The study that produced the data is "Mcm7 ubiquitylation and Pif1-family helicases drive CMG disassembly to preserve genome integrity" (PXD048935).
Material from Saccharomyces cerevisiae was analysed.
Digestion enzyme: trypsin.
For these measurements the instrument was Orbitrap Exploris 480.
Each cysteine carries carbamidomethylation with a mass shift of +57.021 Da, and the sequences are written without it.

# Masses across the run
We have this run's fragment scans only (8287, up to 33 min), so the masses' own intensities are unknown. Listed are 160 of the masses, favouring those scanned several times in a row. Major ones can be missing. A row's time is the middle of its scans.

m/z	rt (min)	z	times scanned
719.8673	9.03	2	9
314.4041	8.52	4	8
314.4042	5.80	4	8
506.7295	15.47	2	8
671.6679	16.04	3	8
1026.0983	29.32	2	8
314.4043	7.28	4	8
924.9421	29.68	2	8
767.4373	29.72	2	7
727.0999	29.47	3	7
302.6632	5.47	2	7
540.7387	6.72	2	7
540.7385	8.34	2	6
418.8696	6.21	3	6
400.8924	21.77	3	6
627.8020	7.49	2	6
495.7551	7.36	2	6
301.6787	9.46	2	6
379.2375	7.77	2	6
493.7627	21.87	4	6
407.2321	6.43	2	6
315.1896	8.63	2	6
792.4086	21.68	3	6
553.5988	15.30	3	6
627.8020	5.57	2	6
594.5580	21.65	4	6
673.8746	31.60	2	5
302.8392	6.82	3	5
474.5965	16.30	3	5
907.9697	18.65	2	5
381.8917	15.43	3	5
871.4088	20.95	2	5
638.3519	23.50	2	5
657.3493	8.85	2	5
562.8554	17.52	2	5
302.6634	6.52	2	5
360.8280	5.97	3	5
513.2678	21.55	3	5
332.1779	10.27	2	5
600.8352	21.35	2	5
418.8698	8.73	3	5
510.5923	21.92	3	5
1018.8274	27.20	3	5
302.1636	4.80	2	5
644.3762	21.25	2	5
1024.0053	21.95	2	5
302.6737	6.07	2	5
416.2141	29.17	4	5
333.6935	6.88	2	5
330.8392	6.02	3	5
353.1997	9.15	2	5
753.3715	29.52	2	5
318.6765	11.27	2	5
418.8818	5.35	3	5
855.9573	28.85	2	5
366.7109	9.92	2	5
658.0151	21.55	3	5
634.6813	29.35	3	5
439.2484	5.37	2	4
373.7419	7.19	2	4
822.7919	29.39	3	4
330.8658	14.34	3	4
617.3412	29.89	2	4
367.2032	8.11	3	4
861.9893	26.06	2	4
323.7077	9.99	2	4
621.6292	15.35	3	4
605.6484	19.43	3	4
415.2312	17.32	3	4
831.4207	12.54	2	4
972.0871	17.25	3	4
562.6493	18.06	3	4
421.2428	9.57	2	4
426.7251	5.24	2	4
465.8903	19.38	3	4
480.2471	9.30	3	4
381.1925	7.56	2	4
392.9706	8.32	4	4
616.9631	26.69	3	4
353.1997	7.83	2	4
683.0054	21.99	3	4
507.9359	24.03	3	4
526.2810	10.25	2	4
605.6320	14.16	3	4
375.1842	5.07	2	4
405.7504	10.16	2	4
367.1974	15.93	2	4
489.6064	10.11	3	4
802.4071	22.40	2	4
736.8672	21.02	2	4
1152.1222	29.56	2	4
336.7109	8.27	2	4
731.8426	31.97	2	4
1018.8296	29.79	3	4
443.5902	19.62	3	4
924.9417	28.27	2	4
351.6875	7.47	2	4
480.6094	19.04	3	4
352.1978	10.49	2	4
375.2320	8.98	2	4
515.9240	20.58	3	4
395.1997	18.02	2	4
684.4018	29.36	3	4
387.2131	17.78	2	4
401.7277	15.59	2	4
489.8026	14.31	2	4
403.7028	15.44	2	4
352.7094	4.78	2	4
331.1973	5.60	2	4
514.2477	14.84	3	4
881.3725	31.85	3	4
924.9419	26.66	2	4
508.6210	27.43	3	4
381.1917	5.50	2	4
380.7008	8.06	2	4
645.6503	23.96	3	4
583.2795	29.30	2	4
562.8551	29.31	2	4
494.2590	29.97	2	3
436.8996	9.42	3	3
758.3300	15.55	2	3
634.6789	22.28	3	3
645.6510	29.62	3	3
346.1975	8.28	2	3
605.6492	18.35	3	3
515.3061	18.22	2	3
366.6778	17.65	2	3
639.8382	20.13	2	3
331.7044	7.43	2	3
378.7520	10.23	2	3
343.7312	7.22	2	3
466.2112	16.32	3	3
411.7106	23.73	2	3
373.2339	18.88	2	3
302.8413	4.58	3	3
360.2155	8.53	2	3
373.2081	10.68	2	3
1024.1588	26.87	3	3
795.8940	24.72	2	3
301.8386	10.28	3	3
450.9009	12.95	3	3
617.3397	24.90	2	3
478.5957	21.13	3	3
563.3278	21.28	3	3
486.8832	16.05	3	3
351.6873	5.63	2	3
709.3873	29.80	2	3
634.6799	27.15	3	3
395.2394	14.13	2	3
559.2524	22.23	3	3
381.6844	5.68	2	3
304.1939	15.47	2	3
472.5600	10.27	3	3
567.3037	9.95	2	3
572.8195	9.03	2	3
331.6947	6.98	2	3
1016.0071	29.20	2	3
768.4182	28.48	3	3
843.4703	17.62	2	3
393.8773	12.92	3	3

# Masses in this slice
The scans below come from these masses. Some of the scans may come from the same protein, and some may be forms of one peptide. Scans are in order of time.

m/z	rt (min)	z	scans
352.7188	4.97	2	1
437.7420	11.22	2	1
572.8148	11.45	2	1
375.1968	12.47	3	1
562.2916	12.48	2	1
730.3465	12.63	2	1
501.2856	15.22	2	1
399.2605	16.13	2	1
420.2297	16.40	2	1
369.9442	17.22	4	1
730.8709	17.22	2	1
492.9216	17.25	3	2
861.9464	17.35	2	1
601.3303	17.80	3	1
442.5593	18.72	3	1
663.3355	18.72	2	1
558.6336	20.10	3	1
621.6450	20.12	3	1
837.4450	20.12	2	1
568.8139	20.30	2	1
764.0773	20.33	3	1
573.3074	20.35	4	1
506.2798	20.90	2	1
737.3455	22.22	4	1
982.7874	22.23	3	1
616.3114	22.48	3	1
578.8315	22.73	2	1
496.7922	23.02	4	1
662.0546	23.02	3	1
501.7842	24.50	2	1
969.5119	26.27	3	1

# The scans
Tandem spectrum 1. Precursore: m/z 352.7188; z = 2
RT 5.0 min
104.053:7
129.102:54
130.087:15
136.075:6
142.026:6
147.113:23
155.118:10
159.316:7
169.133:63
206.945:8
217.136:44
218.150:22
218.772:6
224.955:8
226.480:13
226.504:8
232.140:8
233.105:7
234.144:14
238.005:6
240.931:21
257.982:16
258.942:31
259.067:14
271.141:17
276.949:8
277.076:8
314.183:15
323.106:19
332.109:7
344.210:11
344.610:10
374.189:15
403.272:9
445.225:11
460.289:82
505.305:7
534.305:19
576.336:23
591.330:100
Peptide call: KASLASK (confidence 70%); alternatively something unlisted (confidence 30%)
From: ATP-dependent RNA helicase HCA4 (HCA4, P20448) (or a close relative), if the peptide is right
Annotation: y1 at 147.113 | y2 at 234.144 | y5 at 505.305 | y6 at 576.336 | y1-H2O at 129.102 | y1-NH3 at 130.087 | parent-NH3^2 at 344.210

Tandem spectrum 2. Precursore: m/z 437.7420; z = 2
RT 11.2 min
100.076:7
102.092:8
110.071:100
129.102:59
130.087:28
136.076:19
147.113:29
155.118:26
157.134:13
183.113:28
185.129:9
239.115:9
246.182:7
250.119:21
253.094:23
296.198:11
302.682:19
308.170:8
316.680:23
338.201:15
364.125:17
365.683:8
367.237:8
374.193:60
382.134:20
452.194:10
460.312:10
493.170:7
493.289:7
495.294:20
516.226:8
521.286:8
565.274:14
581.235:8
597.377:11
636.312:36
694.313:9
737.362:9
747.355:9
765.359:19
Peptide call: NYHTLVK (confidence 99%)
From: Protein ROD1 (ROD1, Q02805)
Annotation: y1 at 147.113 | y2 at 246.182 | y4 at 460.312 | y5 at 597.377 | b4 at 516.226 | y1-H2O at 129.102 | y1-NH3 at 130.087 | a2 at 250.119 | immonium H at 110.071 | immonium Y at 136.076

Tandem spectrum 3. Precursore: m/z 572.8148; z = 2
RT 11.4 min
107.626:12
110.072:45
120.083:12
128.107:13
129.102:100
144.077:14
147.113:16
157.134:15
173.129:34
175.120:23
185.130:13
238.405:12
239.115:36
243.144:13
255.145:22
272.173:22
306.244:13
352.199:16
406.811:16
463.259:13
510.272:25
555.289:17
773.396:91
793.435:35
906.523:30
Peptide call: THLSHSPLPR (confidence 90%)
From: Protein ROD1 (ROD1, Q02805)
Annotation: y1 at 175.120 | y2 at 272.173 | y7 at 793.435 | y8 at 906.523 | b2 at 239.115 | b3 at 352.199 | y2-NH3 at 255.145 | immonium H at 110.072

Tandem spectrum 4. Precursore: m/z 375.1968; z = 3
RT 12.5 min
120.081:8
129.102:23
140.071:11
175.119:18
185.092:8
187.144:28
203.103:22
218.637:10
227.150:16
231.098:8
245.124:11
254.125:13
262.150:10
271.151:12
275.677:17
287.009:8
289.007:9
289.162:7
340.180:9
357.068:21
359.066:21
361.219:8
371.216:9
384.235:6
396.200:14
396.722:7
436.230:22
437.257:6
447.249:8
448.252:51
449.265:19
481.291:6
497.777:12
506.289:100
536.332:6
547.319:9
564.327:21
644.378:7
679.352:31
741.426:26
Peptide call: TETLDKFNR (confidence 99%)
From: ATP-dependent RNA helicase HCA4 (HCA4, P20448) (or a close relative)
Annotation: y1 at 175.119 | y2 at 289.162 | y3 at 436.230 | y4 at 564.327 | y5 at 679.352 | y5^2 at 340.180 | y6^2 at 396.722 | y7^2 at 447.249 | b2 at 231.098 | y2-H2O at 271.151 | a2 at 203.103 | immonium F at 120.081

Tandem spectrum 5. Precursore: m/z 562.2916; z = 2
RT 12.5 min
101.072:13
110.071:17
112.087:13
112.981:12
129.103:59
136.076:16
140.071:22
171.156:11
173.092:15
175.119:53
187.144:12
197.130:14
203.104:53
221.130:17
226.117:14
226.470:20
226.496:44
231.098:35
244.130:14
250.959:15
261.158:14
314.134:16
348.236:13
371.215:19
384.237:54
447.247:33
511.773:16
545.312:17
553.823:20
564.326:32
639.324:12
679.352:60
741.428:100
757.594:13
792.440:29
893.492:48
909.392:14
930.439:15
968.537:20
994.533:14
The same neutral mass as scan 4, at another charge and at about the same time. Shared peaks include scan 4's b2, y1, y4, y5 and y7^2.
Peptide call: TETLDKFNR (confidence 99%)
From: ATP-dependent RNA helicase HCA4 (HCA4, P20448) (or a close relative)
Annotation: y1 at 175.119 | y4 at 564.326 | y5 at 679.352 | y6 at 792.440 | y7 at 893.492 | y7^2 at 447.247 | y8^2 at 511.773 | b2 at 231.098 | b3-H2O at 314.134 | a2 at 203.104 | immonium R-NH3 at 112.087

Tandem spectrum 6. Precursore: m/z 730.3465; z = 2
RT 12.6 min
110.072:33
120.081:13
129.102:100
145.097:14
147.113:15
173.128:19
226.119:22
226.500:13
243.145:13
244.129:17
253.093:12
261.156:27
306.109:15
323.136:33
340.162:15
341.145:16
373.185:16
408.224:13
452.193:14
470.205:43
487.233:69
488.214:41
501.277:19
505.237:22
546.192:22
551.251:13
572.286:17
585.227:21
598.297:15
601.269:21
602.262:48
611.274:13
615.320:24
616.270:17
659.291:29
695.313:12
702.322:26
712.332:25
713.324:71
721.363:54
Peptide call: TVGTHDVMDGSVNK (confidence 90%)
From: ATP-dependent RNA helicase HCA4 (HCA4, P20448) (or a close relative)
Annotation: y1 at 147.113 | y2 at 261.156 | y10^2 at 551.251 | b6 at 611.274 | y1-H2O at 129.102 | y2-H2O at 243.145 | y2-NH3 at 244.129 | a2 at 173.128 | immonium H at 110.072

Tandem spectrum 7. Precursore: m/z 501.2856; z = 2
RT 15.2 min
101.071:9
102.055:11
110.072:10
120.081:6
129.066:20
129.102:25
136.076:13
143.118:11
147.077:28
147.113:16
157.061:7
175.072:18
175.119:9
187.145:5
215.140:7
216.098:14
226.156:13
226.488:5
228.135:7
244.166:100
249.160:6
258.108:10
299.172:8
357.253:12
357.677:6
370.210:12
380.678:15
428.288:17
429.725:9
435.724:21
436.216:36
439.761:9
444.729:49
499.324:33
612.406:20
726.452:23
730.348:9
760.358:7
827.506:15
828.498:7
Peptide call: SSTNLAALPK (confidence 99%)
From: Protein ROD1 (ROD1, Q02805)
Annotation: y1 at 147.113 | y2 at 244.166 | y3 at 357.253 | y4 at 428.288 | y5 at 499.324 | y6 at 612.406 | y7 at 726.452 | y8 at 827.506 | b2 at 175.072 | y1-H2O at 129.102 | y2-H2O at 226.156 | b2-H2O at 157.061 | b3-H2O at 258.108 | a2 at 147.077 | internal TN at 216.098 | internal NL at 228.135 | internal NLA at 299.172 | internal NLAA at 370.210

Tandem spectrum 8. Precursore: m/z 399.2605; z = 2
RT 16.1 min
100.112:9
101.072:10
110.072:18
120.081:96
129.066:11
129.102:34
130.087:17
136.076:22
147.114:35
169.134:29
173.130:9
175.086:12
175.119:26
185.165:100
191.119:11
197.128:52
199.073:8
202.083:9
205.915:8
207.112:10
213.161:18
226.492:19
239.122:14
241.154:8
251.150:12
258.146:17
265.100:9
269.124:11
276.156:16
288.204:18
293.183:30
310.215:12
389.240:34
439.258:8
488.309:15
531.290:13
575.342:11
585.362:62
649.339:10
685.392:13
Peptide call: LVPVIEK (confidence 99%)
From: ATP-dependent RNA helicase HCA4 (HCA4, P20448) (or a close relative)
Annotation: y1 at 147.114 | y2 at 276.156 | y3 at 389.240 | y4 at 488.309 | y5 at 585.362 | y5^2 at 293.183 | b2 at 213.161 | b3 at 310.215 | y1-H2O at 129.102 | y1-NH3 at 130.087 | y2-H2O at 258.146 | a2 at 185.165 | internal VP-CO at 169.134 | internal VP at 197.128 | internal PVIE at 439.258

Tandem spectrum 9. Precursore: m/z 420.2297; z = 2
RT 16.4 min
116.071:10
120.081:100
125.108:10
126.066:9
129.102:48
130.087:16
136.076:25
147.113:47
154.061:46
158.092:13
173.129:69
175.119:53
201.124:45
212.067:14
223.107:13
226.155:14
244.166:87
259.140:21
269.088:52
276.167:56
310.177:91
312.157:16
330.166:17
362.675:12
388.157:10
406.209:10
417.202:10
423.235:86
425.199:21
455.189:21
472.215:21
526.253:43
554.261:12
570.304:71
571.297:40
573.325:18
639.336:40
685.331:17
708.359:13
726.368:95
Peptide call: LSLTDYK (confidence 98%)
From: ATP-dependent RNA helicase HCA4 (HCA4, P20448) (or a close relative)
Annotation: y1 at 147.113 | y2 at 310.177 | y3 at 425.199 | y4 at 526.253 | y5 at 639.336 | y6 at 726.368 | b2 at 201.124 | y1-H2O at 129.102 | y1-NH3 at 130.087 | y6-H2O at 708.359 | a2 at 173.129 | internal LTD-H2O at 312.157 | internal LTD at 330.166 | immonium Y at 136.076

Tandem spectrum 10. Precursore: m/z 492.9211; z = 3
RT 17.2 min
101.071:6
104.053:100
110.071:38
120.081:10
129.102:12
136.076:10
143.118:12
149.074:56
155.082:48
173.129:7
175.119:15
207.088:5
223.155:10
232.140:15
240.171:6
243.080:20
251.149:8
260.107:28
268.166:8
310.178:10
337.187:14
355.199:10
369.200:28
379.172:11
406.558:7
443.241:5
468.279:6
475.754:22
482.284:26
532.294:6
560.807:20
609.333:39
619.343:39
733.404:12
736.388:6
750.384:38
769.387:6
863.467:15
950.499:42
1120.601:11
Peptide call: MQPGISLMHLHGR (confidence 99%)
From: ATP-dependent RNA helicase HCA4 (HCA4, P20448) (or a close relative)
Annotation: y1 at 175.119 | y2 at 232.140 | y3 at 369.200 | y4 at 482.284 | y5 at 619.343 | y5^2 at 310.178 | y6 at 750.384 | y7 at 863.467 | y8 at 950.499 | y8^2 at 475.754 | y9^2 at 532.294 | y10 at 1120.601 | y10^2 at 560.807 | y11^2 at 609.333 | y11^3 at 406.558 | b2 at 260.107 | b2-NH3 at 243.080 | internal PG at 155.082 | internal HL-CO at 223.155 | internal HL at 251.149 | internal PGI at 268.166 | internal PGIS at 355.199 | internal PGISL at 468.279 | immonium Q at 101.071 | immonium M at 104.053 | immonium H at 110.071

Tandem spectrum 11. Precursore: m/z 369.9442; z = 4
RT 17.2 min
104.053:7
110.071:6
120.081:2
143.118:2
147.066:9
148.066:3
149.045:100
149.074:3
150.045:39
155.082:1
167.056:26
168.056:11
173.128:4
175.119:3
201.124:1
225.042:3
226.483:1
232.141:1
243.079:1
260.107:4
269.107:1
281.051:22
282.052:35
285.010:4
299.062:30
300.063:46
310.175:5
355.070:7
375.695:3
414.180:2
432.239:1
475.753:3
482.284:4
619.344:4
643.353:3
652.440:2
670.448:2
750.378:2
Same neutral mass as scan 10, at another charge and at about the same time. Shared peaks include that scan's b2, y1, y2, y4, y5, y5^2, y6 and y8^2.
Peptide call: MQPGISLMHLHGR (confidence 90%)
From: ATP-dependent RNA helicase HCA4 (HCA4, P20448) (or a close relative)
Annotation: y1 at 175.119 | y2 at 232.141 | y4 at 482.284 | y5 at 619.344 | y5^2 at 310.175 | y6 at 750.378 | y6^2 at 375.695 | y7^2 at 432.239 | y8^2 at 475.753 | b2 at 260.107 | b4 at 414.180 | b2-NH3 at 243.079 | immonium M at 104.053 | immonium H at 110.071

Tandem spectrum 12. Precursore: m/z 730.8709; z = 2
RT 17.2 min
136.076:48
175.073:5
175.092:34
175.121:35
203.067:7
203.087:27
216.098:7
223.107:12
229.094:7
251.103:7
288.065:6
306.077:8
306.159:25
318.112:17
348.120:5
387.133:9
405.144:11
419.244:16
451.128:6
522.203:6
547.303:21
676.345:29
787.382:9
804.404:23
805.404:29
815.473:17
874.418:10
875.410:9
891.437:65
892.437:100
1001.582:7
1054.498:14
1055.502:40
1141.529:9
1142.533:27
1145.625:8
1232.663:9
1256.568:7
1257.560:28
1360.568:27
Peptide call: NNSGSSVSLQQLAR (confidence 90%)
From: Protein ROD1 (ROD1, Q02805)
Annotation: y1 at 175.121 | y7 at 815.473 | y9 at 1001.582 | y11 at 1145.625 | y12 at 1232.663 | b2 at 229.094

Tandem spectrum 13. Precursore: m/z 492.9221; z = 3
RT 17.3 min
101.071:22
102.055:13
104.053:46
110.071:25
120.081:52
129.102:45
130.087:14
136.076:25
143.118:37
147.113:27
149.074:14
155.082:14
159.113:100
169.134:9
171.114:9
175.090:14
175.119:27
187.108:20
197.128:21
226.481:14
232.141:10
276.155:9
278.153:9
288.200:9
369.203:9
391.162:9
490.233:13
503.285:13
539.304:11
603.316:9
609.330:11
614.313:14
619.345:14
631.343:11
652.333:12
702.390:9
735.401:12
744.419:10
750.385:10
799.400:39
Same precursor as scan 10 and at about the same time. The peaks in common include that scan's y1, y2, y3, y5, y6 and y11^2.
Peptide call: MQPGISLMHLHGR (confidence 99%)
From: ATP-dependent RNA helicase HCA4 (HCA4, P20448) (or a close relative)
Annotation: y1 at 175.119 | y2 at 232.141 | y3 at 369.203 | y5 at 619.345 | y6 at 750.385 | y11^2 at 609.330 | b11-H2O^2 at 614.313 | immonium Q at 101.071 | immonium M at 104.053 | immonium H at 110.071

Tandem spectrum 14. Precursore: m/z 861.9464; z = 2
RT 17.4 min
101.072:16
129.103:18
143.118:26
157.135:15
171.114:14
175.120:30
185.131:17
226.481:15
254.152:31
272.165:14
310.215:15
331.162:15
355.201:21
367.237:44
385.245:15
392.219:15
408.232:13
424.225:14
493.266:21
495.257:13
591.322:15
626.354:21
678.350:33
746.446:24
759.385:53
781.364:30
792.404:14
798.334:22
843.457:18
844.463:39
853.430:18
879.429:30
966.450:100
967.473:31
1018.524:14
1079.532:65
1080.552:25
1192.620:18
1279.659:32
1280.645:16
Peptide call: ALSTASLISSNGQTSASK (confidence 99%)
From: Protein ROD1 (ROD1, Q02805)
Annotation: y4 at 392.219 | y5 at 493.266 | y7 at 678.350 | y8 at 792.404 | y9 at 879.429 | y10 at 966.450 | y11 at 1079.532 | y12 at 1192.620 | y13 at 1279.659 | b2 at 185.131 | b3 at 272.165 | b9 at 844.463 | y1-H2O at 129.103 | b3-H2O at 254.152 | b4-H2O at 355.201 | b7-H2O at 626.354 | a2 at 157.135 | parent-NH3^2 at 853.430 | immonium Q at 101.072

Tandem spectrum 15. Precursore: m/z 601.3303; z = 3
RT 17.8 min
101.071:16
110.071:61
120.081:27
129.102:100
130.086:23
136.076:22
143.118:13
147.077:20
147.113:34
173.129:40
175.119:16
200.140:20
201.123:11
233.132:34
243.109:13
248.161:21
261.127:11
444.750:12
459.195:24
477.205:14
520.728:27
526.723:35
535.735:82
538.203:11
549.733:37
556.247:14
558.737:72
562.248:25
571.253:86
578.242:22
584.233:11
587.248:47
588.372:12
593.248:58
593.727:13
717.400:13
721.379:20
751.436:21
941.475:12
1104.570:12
Peptide call: KNQTILSEHYLNITK (confidence 99%)
From: ATP-dependent RNA helicase HCA4 (HCA4, P20448) (or a close relative)
Annotation: y1 at 147.113 | y2 at 248.161 | y5 at 588.372 | y6 at 751.436 | y7^2 at 444.750 | y9 at 1104.570 | b12^2 at 721.379 | y1-H2O at 129.102 | y1-NH3 at 130.086 | immonium Q at 101.071 | immonium H at 110.071 | immonium Y at 136.076

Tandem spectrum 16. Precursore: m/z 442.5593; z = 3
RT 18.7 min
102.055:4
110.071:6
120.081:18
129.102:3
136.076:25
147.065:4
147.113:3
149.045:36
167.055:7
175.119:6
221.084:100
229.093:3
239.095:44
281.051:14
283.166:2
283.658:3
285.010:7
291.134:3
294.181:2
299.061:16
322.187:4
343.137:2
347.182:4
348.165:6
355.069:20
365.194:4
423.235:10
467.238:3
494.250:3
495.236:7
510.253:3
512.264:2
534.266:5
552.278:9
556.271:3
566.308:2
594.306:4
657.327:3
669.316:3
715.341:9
Peptide call: QVHFVYETFR (confidence 99%)
From: ATP-dependent RNA helicase HCA4 (HCA4, P20448) (or a close relative)
Annotation: y1 at 175.119 | y2 at 322.187 | y3 at 423.235 | y4 at 552.278 | y5 at 715.341 | b3 at 365.194 | b4 at 512.264 | y4-H2O at 534.266 | b3-H2O at 347.182 | b3-NH3 at 348.165 | b4-H2O at 494.250 | b4-NH3 at 495.236 | b5-NH3 at 594.306 | immonium E at 102.055 | immonium H at 110.071 | immonium F at 120.081 | immonium Y at 136.076

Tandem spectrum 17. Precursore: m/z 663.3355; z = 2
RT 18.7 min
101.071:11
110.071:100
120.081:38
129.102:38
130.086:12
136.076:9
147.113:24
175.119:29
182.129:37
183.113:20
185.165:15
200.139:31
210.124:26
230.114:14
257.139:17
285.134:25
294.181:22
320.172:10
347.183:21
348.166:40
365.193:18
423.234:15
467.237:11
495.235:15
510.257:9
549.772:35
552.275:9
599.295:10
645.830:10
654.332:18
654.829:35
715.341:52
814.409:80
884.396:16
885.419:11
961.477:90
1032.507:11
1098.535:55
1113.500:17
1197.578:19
The same neutral mass as scan 16, in a different charge state and at about the same time. Recurring here: that scan's b3, y1, y3, y4 and y5.
Peptide call: QVHFVYETFR (confidence 99%)
From: ATP-dependent RNA helicase HCA4 (HCA4, P20448) (or a close relative)
Annotation: y1 at 175.119 | y3 at 423.234 | y4 at 552.275 | y5 at 715.341 | y6 at 814.409 | y7 at 961.477 | y8 at 1098.535 | y8^2 at 549.772 | b3 at 365.193 | b2-H2O at 210.124 | b3-H2O at 347.183 | b3-NH3 at 348.166 | b4-NH3 at 495.235 | b7-H2O at 885.419 | a1 at 101.071 | a2 at 200.139 | parent-H2O^2 at 654.332 | internal HF-CO at 257.139 | internal HF at 285.134 | immonium H at 110.071 | immonium F at 120.081 | immonium Y at 136.076

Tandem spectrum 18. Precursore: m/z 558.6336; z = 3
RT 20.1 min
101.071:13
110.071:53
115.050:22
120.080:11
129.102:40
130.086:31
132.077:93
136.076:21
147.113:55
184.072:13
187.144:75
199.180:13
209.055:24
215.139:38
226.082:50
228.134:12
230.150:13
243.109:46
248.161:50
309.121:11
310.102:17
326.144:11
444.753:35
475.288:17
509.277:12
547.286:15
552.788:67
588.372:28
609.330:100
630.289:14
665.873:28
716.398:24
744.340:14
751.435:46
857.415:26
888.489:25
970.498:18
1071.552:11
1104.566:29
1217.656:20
Relative to scan 15, this peptide measures about 128.09 Da lighter. Recurring here: scan 15's y1, y2, y5, y6, y7^2 and y9.
Peptide call: NQTILSEHYLNITK (confidence 99%)
From: ATP-dependent RNA helicase HCA4 (HCA4, P20448) (or a close relative)
Annotation: y1 at 147.113 | y2 at 248.161 | y4 at 475.288 | y5 at 588.372 | y6 at 751.435 | y7 at 888.489 | y7^2 at 444.753 | y8^2 at 509.277 | y9 at 1104.566 | y9^2 at 552.788 | y10 at 1217.656 | y10^2 at 609.330 | y11^2 at 665.873 | y12^2 at 716.398 | b2 at 243.109 | y1-H2O at 129.102 | y1-NH3 at 130.086 | y2-H2O at 230.150 | b2-NH3 at 226.082 | b3-H2O at 326.144 | internal TI-CO at 187.144 | internal TI at 215.139 | internal LN at 228.134 | immonium Q at 101.071 | immonium H at 110.071 | immonium Y at 136.076

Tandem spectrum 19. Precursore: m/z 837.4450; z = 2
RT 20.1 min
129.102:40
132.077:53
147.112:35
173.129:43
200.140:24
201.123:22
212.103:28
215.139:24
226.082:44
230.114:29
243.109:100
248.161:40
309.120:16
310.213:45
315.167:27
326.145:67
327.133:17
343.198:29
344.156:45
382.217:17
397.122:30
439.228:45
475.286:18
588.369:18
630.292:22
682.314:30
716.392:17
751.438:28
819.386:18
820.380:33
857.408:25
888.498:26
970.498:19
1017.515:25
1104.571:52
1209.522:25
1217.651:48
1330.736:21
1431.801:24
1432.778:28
The same neutral mass as scan 18, in a different charge state and at about the same time. The peaks in common include that scan's y2, y4, y5, y6, y7, y9, y10 and y12^2.
Peptide call: NQTILSEHYLNITK (confidence 99%)
From: ATP-dependent RNA helicase HCA4 (HCA4, P20448) (or a close relative)
Annotation: y1 at 147.112 | y2 at 248.161 | y4 at 475.286 | y5 at 588.369 | y6 at 751.438 | y7 at 888.498 | y9 at 1104.571 | y10 at 1217.651 | y11 at 1330.736 | y12 at 1431.801 | y12^2 at 716.392 | b2 at 243.109 | b3 at 344.156 | y1-H2O at 129.102 | b2-NH3 at 226.082 | b3-H2O at 326.145 | b3-NH3 at 327.133 | b4-H2O at 439.228 | internal LS-CO at 173.129 | internal LS at 201.123 | internal QT-H2O at 212.103 | internal TI at 215.139 | internal QT at 230.114 | internal QTI at 343.198

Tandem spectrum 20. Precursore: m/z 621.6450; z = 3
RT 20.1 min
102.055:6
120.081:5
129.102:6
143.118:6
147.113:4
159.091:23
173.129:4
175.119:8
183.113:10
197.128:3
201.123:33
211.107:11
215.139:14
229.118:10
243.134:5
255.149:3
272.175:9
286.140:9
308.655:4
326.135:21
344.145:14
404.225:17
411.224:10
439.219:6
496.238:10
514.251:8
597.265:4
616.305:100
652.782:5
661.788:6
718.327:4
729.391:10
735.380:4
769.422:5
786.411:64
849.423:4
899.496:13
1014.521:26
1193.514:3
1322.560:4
Peptide call: ESAVM[Oxidation]ADIDNIDKQVAK (confidence 60%); alternatively something unlisted (confidence 40%)
From: ATP-dependent RNA helicase HCA4 (HCA4, P20448) (or a close relative), if the peptide is right
Annotation: y1 at 147.113 | y1-H2O at 129.102 | y2-NH3 at 201.123 | a1 at 102.055

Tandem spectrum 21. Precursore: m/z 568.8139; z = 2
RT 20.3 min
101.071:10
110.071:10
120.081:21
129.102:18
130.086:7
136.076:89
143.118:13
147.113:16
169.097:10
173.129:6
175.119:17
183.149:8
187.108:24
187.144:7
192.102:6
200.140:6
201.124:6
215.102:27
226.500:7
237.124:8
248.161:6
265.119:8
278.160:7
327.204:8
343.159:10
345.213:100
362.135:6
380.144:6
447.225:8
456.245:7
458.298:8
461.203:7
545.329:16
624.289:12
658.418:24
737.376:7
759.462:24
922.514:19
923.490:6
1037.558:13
Peptide call: VDYTISIPTK (confidence 99%)
From: Protein ROD1 (ROD1, Q02805)
Annotation: y1 at 147.113 | y2 at 248.161 | y3 at 345.213 | y4 at 458.298 | y5 at 545.329 | y6 at 658.418 | y7 at 759.462 | y9 at 1037.558 | b2 at 215.102 | y1-H2O at 129.102 | y1-NH3 at 130.086 | y3-H2O at 327.204 | b4-H2O at 461.203 | a2 at 187.108 | internal IS-CO at 173.129 | internal IS at 201.124 | internal YT-CO at 237.124 | internal YT at 265.119 | internal DYT-H2O at 362.135 | internal DYT at 380.144 | immonium Y at 136.076

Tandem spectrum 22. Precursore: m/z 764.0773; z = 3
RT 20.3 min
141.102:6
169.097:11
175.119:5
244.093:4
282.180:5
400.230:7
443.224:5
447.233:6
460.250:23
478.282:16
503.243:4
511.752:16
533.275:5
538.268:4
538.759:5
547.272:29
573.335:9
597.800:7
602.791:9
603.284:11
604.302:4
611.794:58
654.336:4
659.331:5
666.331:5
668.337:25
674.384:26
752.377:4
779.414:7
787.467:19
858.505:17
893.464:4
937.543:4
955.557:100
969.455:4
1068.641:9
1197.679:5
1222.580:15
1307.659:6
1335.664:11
Peptide call: RKDHEINEAELPALTLPTSR (confidence 99%)
From: ATP-dependent RNA helicase HCA4 (HCA4, P20448) (or a close relative)
Annotation: y1 at 175.119 | y4 at 460.250 | y5 at 573.335 | y6 at 674.384 | y7 at 787.467 | y8 at 858.505 | y9 at 955.557 | y9^2 at 478.282 | y10 at 1068.641 | y11 at 1197.679 | b3 at 400.230 | b5 at 666.331 | b6 at 779.414 | b7 at 893.464 | b7^2 at 447.233 | b8^2 at 511.752 | b9^2 at 547.272 | b10 at 1222.580 | b10^2 at 611.794 | b11 at 1335.664 | b11^2 at 668.337 | b13^2 at 752.377 | y4-NH3 at 443.224 | y9-H2O at 937.543 | b8-NH3^2 at 503.243 | b9-H2O^2 at 538.268 | b9-NH3^2 at 538.759 | b10-H2O^2 at 602.791 | b10-NH3^2 at 603.284 | b11-H2O^2 at 659.331 | internal PA-CO at 141.102 | internal PA at 169.097 | internal NE at 244.093 | internal LPA at 282.180

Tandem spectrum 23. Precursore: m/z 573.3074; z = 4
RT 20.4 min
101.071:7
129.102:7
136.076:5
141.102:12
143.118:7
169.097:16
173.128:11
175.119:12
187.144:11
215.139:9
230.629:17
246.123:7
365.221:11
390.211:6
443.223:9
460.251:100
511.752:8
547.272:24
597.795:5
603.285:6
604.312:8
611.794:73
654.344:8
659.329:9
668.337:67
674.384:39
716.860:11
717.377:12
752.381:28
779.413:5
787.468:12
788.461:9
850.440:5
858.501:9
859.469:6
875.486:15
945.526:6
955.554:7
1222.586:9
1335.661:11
The same neutral mass as scan 22, in a different charge state and at about the same time. Shared peaks include scan 22's b11^2, b13^2, y1, y4, y6, y7, y8 and y9.
Peptide call: RKDHEINEAELPALTLPTSR (confidence 99%)
From: ATP-dependent RNA helicase HCA4 (HCA4, P20448) (or a close relative)
Annotation: y1 at 175.119 | y4 at 460.251 | y4^2 at 230.629 | y6 at 674.384 | y7 at 787.468 | y8 at 858.501 | y9 at 955.554 | b6 at 779.413 | b6^2 at 390.211 | b8^2 at 511.752 | b9^2 at 547.272 | b10 at 1222.586 | b10^2 at 611.794 | b11 at 1335.661 | b11^2 at 668.337 | b12^2 at 716.860 | b13^2 at 752.381 | y4-NH3 at 443.223 | b10-NH3^2 at 603.285 | b11-H2O^2 at 659.329 | b15-H2O^2 at 850.440 | internal PA-CO at 141.102 | internal PA at 169.097 | internal LT-CO at 187.144 | internal LT at 215.139

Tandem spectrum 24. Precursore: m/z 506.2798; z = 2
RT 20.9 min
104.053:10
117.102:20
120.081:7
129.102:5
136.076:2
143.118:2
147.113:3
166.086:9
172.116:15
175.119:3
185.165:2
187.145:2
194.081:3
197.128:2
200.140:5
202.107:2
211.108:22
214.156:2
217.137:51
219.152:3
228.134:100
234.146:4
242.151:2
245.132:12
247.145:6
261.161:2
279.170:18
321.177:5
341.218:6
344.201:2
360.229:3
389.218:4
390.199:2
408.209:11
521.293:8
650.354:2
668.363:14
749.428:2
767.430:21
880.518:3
Peptide call: MIVFLSSSK (confidence 99%)
From: ATP-dependent RNA helicase HCA4 (HCA4, P20448) (or a close relative)
Annotation: y1 at 147.113 | y2 at 234.146 | y3 at 321.177 | y4 at 408.209 | y5 at 521.293 | y6 at 668.363 | y7 at 767.430 | y8 at 880.518 | b2 at 245.132 | b3 at 344.201 | y1-H2O at 129.102 | y4-H2O at 390.199 | y6-H2O at 650.354 | a2 at 217.137 | internal IVF at 360.229 | immonium M at 104.053 | immonium F at 120.081

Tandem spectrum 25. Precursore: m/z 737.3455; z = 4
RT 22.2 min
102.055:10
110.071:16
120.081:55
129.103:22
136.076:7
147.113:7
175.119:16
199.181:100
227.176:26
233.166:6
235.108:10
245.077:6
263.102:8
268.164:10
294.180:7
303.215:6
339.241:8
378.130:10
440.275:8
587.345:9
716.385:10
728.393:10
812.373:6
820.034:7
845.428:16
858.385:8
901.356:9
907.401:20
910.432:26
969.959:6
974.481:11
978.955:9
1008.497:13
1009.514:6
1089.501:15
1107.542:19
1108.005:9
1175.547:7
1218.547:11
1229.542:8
Peptide call: LIFDDEGEAHPVYELEDEEEFHKR (confidence 90%)
From: ATP-dependent RNA helicase HCA4 (HCA4, P20448) (or a close relative)
Annotation: y1 at 175.119 | y2 at 303.215 | y3 at 440.275 | y4 at 587.345 | y5 at 716.385 | y6 at 845.428 | y7 at 974.481 | y8 at 1089.501 | y9 at 1218.547 | y12^2 at 812.373 | y14^2 at 910.432 | y15^2 at 978.955 | y20^2 at 1229.542 | y20^3 at 820.034 | y21^3 at 858.385 | y22^3 at 907.401 | b2 at 227.176 | y15-H2O^2 at 969.959 | a2 at 199.181 | internal FD-CO at 235.108 | internal DE at 245.077 | internal FD at 263.102 | internal FDD at 378.130 | immonium E at 102.055 | immonium H at 110.071 | immonium F at 120.081 | immonium Y at 136.076

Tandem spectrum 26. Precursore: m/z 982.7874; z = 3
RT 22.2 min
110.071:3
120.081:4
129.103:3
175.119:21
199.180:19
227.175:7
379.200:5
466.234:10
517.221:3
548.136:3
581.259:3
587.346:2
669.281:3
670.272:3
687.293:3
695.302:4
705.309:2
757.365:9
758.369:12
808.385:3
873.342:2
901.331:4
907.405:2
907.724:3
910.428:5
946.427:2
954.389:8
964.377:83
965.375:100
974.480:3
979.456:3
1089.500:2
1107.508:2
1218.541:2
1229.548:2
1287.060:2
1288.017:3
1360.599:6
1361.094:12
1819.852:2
Same neutral mass as scan 25, at another charge and at about the same time. The peaks in common include scan 25's y1, y4, y7, y8, y9, y14^2, y20^2 and y22^3.
Peptide call: LIFDDEGEAHPVYELEDEEEFHKR (confidence 90%)
From: ATP-dependent RNA helicase HCA4 (HCA4, P20448) (or a close relative)
Annotation: y1 at 175.119 | y4 at 587.346 | y7 at 974.480 | y8 at 1089.500 | y9 at 1218.541 | y14 at 1819.852 | y14^2 at 910.428 | y18^2 at 1107.508 | y20^2 at 1229.548 | y21^2 at 1287.060 | y22^2 at 1360.599 | y22^3 at 907.405 | b2 at 227.175 | a2 at 199.180 | immonium H at 110.071 | immonium F at 120.081 | y22^2+i at 1361.094

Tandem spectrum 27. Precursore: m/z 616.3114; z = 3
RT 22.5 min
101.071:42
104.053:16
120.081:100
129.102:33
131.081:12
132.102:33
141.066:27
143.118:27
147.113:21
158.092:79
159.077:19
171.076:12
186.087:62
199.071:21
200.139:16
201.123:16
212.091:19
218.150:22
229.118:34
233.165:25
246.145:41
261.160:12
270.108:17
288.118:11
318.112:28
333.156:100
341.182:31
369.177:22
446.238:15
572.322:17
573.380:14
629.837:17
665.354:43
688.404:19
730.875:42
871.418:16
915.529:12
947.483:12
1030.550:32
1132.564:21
Peptide call: ESAVMADIDNIDKQVAK (confidence 99%)
From: ATP-dependent RNA helicase HCA4 (HCA4, P20448) (or a close relative)
Annotation: y1 at 147.113 | y2 at 218.150 | y6 at 688.404 | y8 at 915.529 | y9 at 1030.550 | y10^2 at 572.322 | y11^2 at 629.837 | y12^2 at 665.354 | y13^2 at 730.875 | b3 at 288.118 | y1-H2O at 129.102 | y2-H2O at 200.139 | y2-NH3 at 201.123 | b2-H2O at 199.071 | b3-H2O at 270.108 | b4-H2O at 369.177 | internal MAD at 318.112 | immonium Q at 101.071 | immonium M at 104.053

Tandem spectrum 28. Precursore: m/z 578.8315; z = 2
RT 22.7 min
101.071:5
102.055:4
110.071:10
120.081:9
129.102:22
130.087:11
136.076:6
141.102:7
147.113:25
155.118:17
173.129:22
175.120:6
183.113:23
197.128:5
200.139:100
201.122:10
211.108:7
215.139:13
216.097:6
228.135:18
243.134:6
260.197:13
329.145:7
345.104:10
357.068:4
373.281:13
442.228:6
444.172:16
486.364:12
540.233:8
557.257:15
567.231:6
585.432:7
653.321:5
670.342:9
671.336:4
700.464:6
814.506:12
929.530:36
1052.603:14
Peptide call: NLDNDVLLIK (confidence 99%)
From: Protein ROD1 (ROD1, Q02805)
Annotation: y1 at 147.113 | y2 at 260.197 | y3 at 373.281 | y4 at 486.364 | y5 at 585.432 | y6 at 700.464 | y7 at 814.506 | y8 at 929.530 | b2 at 228.135 | y1-H2O at 129.102 | y1-NH3 at 130.087 | b2-NH3 at 211.108 | a2 at 200.139 | internal NDV at 329.145 | internal DND at 345.104 | internal NDVL at 442.228 | internal DNDV at 444.172

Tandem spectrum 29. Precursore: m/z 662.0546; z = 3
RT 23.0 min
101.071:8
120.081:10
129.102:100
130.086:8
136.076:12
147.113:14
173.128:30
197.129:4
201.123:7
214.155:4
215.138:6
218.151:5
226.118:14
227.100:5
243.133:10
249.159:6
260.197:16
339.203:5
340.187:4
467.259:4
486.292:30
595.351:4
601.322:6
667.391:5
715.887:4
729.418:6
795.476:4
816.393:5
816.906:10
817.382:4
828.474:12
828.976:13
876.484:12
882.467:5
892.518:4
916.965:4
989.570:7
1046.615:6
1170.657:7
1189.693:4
Peptide call: SIKPQLQSLLFKDPELK (confidence 99%)
From: ATP-dependent RNA helicase HCA4 (HCA4, P20448) (or a close relative)
Annotation: y1 at 147.113 | y2 at 260.197 | y4 at 486.292 | y5 at 601.322 | y6 at 729.418 | y7 at 876.484 | y8 at 989.570 | y10 at 1189.693 | y10^2 at 595.351 | y14^2 at 828.474 | y15^2 at 892.518 | b2 at 201.123 | b7 at 795.476 | y1-H2O at 129.102 | y1-NH3 at 130.086 | a2 at 173.128 | internal EL-CO at 215.138 | internal PQ at 226.118 | internal EL at 243.133 | internal PQL at 339.203 | internal PEL at 340.187 | internal PQLQ at 467.259 | immonium Q at 101.071 | immonium F at 120.081 | y14^2+i at 828.976

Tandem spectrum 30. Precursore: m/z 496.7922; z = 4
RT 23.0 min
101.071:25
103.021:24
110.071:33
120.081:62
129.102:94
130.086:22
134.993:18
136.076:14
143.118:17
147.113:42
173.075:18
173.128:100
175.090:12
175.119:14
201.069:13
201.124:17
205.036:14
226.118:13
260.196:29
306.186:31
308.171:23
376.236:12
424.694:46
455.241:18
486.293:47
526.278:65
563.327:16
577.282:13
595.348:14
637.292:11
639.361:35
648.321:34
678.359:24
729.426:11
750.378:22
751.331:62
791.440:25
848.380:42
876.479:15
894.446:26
The same neutral mass as scan 29, in a different charge state and at about the same time. Recurring here: scan 29's b2, y1, y2, y4, y7 and y10^2.
Peptide call: SIKPQLQSLLFKDPELK (confidence 90%)
From: ATP-dependent RNA helicase HCA4 (HCA4, P20448) (or a close relative)
Annotation: y1 at 147.113 | y2 at 260.196 | y4 at 486.293 | y7 at 876.479 | y10^2 at 595.348 | b2 at 201.124 | y1-H2O at 129.102 | y1-NH3 at 130.086 | a2 at 173.128 | immonium Q at 101.071 | immonium F at 120.081

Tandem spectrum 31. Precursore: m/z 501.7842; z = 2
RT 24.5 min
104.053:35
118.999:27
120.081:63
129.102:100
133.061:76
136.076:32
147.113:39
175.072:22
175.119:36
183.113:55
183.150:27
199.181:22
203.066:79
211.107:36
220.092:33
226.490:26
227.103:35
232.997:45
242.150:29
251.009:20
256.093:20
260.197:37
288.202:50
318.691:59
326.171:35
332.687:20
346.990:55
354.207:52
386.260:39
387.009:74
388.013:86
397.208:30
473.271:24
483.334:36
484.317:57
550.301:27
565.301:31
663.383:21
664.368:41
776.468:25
Peptide call: EPLLFDIR (confidence 99%)
From: Protein ROD1 (ROD1, Q02805)
Annotation: y1 at 175.119 | y2 at 288.202 | y4 at 550.301 | y5 at 663.383 | y6 at 776.468 | b2 at 227.103 | immonium F at 120.081

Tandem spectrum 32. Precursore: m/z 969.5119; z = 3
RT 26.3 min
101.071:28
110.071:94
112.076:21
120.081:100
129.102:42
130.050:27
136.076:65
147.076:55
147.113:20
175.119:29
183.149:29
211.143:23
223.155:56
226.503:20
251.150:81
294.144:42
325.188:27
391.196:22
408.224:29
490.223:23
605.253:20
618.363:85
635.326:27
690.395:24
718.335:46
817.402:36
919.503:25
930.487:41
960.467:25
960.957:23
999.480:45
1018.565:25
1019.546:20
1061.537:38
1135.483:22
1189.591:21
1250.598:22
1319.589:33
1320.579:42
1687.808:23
Peptide call: ILQHLDQAVGLNTSNLQMLVLDEADR (confidence 90%)
From: ATP-dependent RNA helicase HCA4 (HCA4, P20448) (or a close relative)
Annotation: y1 at 175.119 | y4 at 490.223 | y5 at 605.253 | y6 at 718.335 | y7 at 817.402 | y8 at 930.487 | y9 at 1061.537 | y10 at 1189.591 | b8 at 919.503 | b9 at 1018.565 | immonium Q at 101.071 | immonium H at 110.071

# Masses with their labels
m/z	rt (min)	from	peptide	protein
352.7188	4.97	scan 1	KASLASK (uncertain)	HCA4 (or a close relative), if the peptide is right
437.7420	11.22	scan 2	NYHTLVK	ROD1
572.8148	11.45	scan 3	THLSHSPLPR	ROD1
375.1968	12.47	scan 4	TETLDKFNR	HCA4 (or a close relative)
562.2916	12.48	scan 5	TETLDKFNR	HCA4 (or a close relative)
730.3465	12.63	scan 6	TVGTHDVMDGSVNK	HCA4 (or a close relative)
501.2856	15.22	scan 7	SSTNLAALPK	ROD1
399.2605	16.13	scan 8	LVPVIEK	HCA4 (or a close relative)
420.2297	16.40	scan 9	LSLTDYK	HCA4 (or a close relative)
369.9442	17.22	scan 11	MQPGISLMHLHGR	HCA4 (or a close relative)
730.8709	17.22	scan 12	NNSGSSVSLQQLAR	ROD1
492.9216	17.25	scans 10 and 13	MQPGISLMHLHGR	HCA4 (or a close relative)
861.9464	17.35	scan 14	ALSTASLISSNGQTSASK	ROD1
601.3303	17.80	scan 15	KNQTILSEHYLNITK	HCA4 (or a close relative)
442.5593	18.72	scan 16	QVHFVYETFR	HCA4 (or a close relative)
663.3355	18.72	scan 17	QVHFVYETFR	HCA4 (or a close relative)
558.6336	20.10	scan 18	NQTILSEHYLNITK	HCA4 (or a close relative)
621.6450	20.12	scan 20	ESAVM[Oxidation]ADIDNIDKQVAK (uncertain)	HCA4 (or a close relative), if the peptide is right
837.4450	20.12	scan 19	NQTILSEHYLNITK	HCA4 (or a close relative)
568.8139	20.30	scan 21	VDYTISIPTK	ROD1
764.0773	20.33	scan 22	RKDHEINEAELPALTLPTSR	HCA4 (or a close relative)
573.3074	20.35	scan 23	RKDHEINEAELPALTLPTSR	HCA4 (or a close relative)
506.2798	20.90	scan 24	MIVFLSSSK	HCA4 (or a close relative)
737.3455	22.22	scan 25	LIFDDEGEAHPVYELEDEEEFHKR	HCA4 (or a close relative)
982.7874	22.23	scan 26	LIFDDEGEAHPVYELEDEEEFHKR	HCA4 (or a close relative)
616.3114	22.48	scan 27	ESAVMADIDNIDKQVAK	HCA4 (or a close relative)
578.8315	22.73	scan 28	NLDNDVLLIK	ROD1
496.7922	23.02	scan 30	SIKPQLQSLLFKDPELK	HCA4 (or a close relative)
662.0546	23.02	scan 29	SIKPQLQSLLFKDPELK	HCA4 (or a close relative)
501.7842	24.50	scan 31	EPLLFDIR	ROD1
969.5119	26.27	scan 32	ILQHLDQAVGLNTSNLQMLVLDEADR	HCA4 (or a close relative)

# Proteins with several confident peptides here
- Scans 2, 3, 7, 12, 14, 21, 28 and 31: 8 peptides of Protein ROD1 (ROD1, Q02805). These scans cover residues 11-18, 21-30, 123-132, 136-160, 236-245 and 708-731 of its 837 residues.
- Scans 4, 5, 6, 8, 9, 10, 11, 13, 15, 16, 17, 18, 19, 22, 23, 24, 25, 26, 27, 29, 30 and 32: 14 peptides of ATP-dependent RNA helicase HCA4 (HCA4, P20448). These scans cover residues 96-102, 173-198, 238-258, 294-312, 314-326, 333-341, 428-444, 541-555, 571-590, 612-635 and 649-665 of its 770 residues. Each could also come from a close relative. Scans 1 and 20 may belong here too.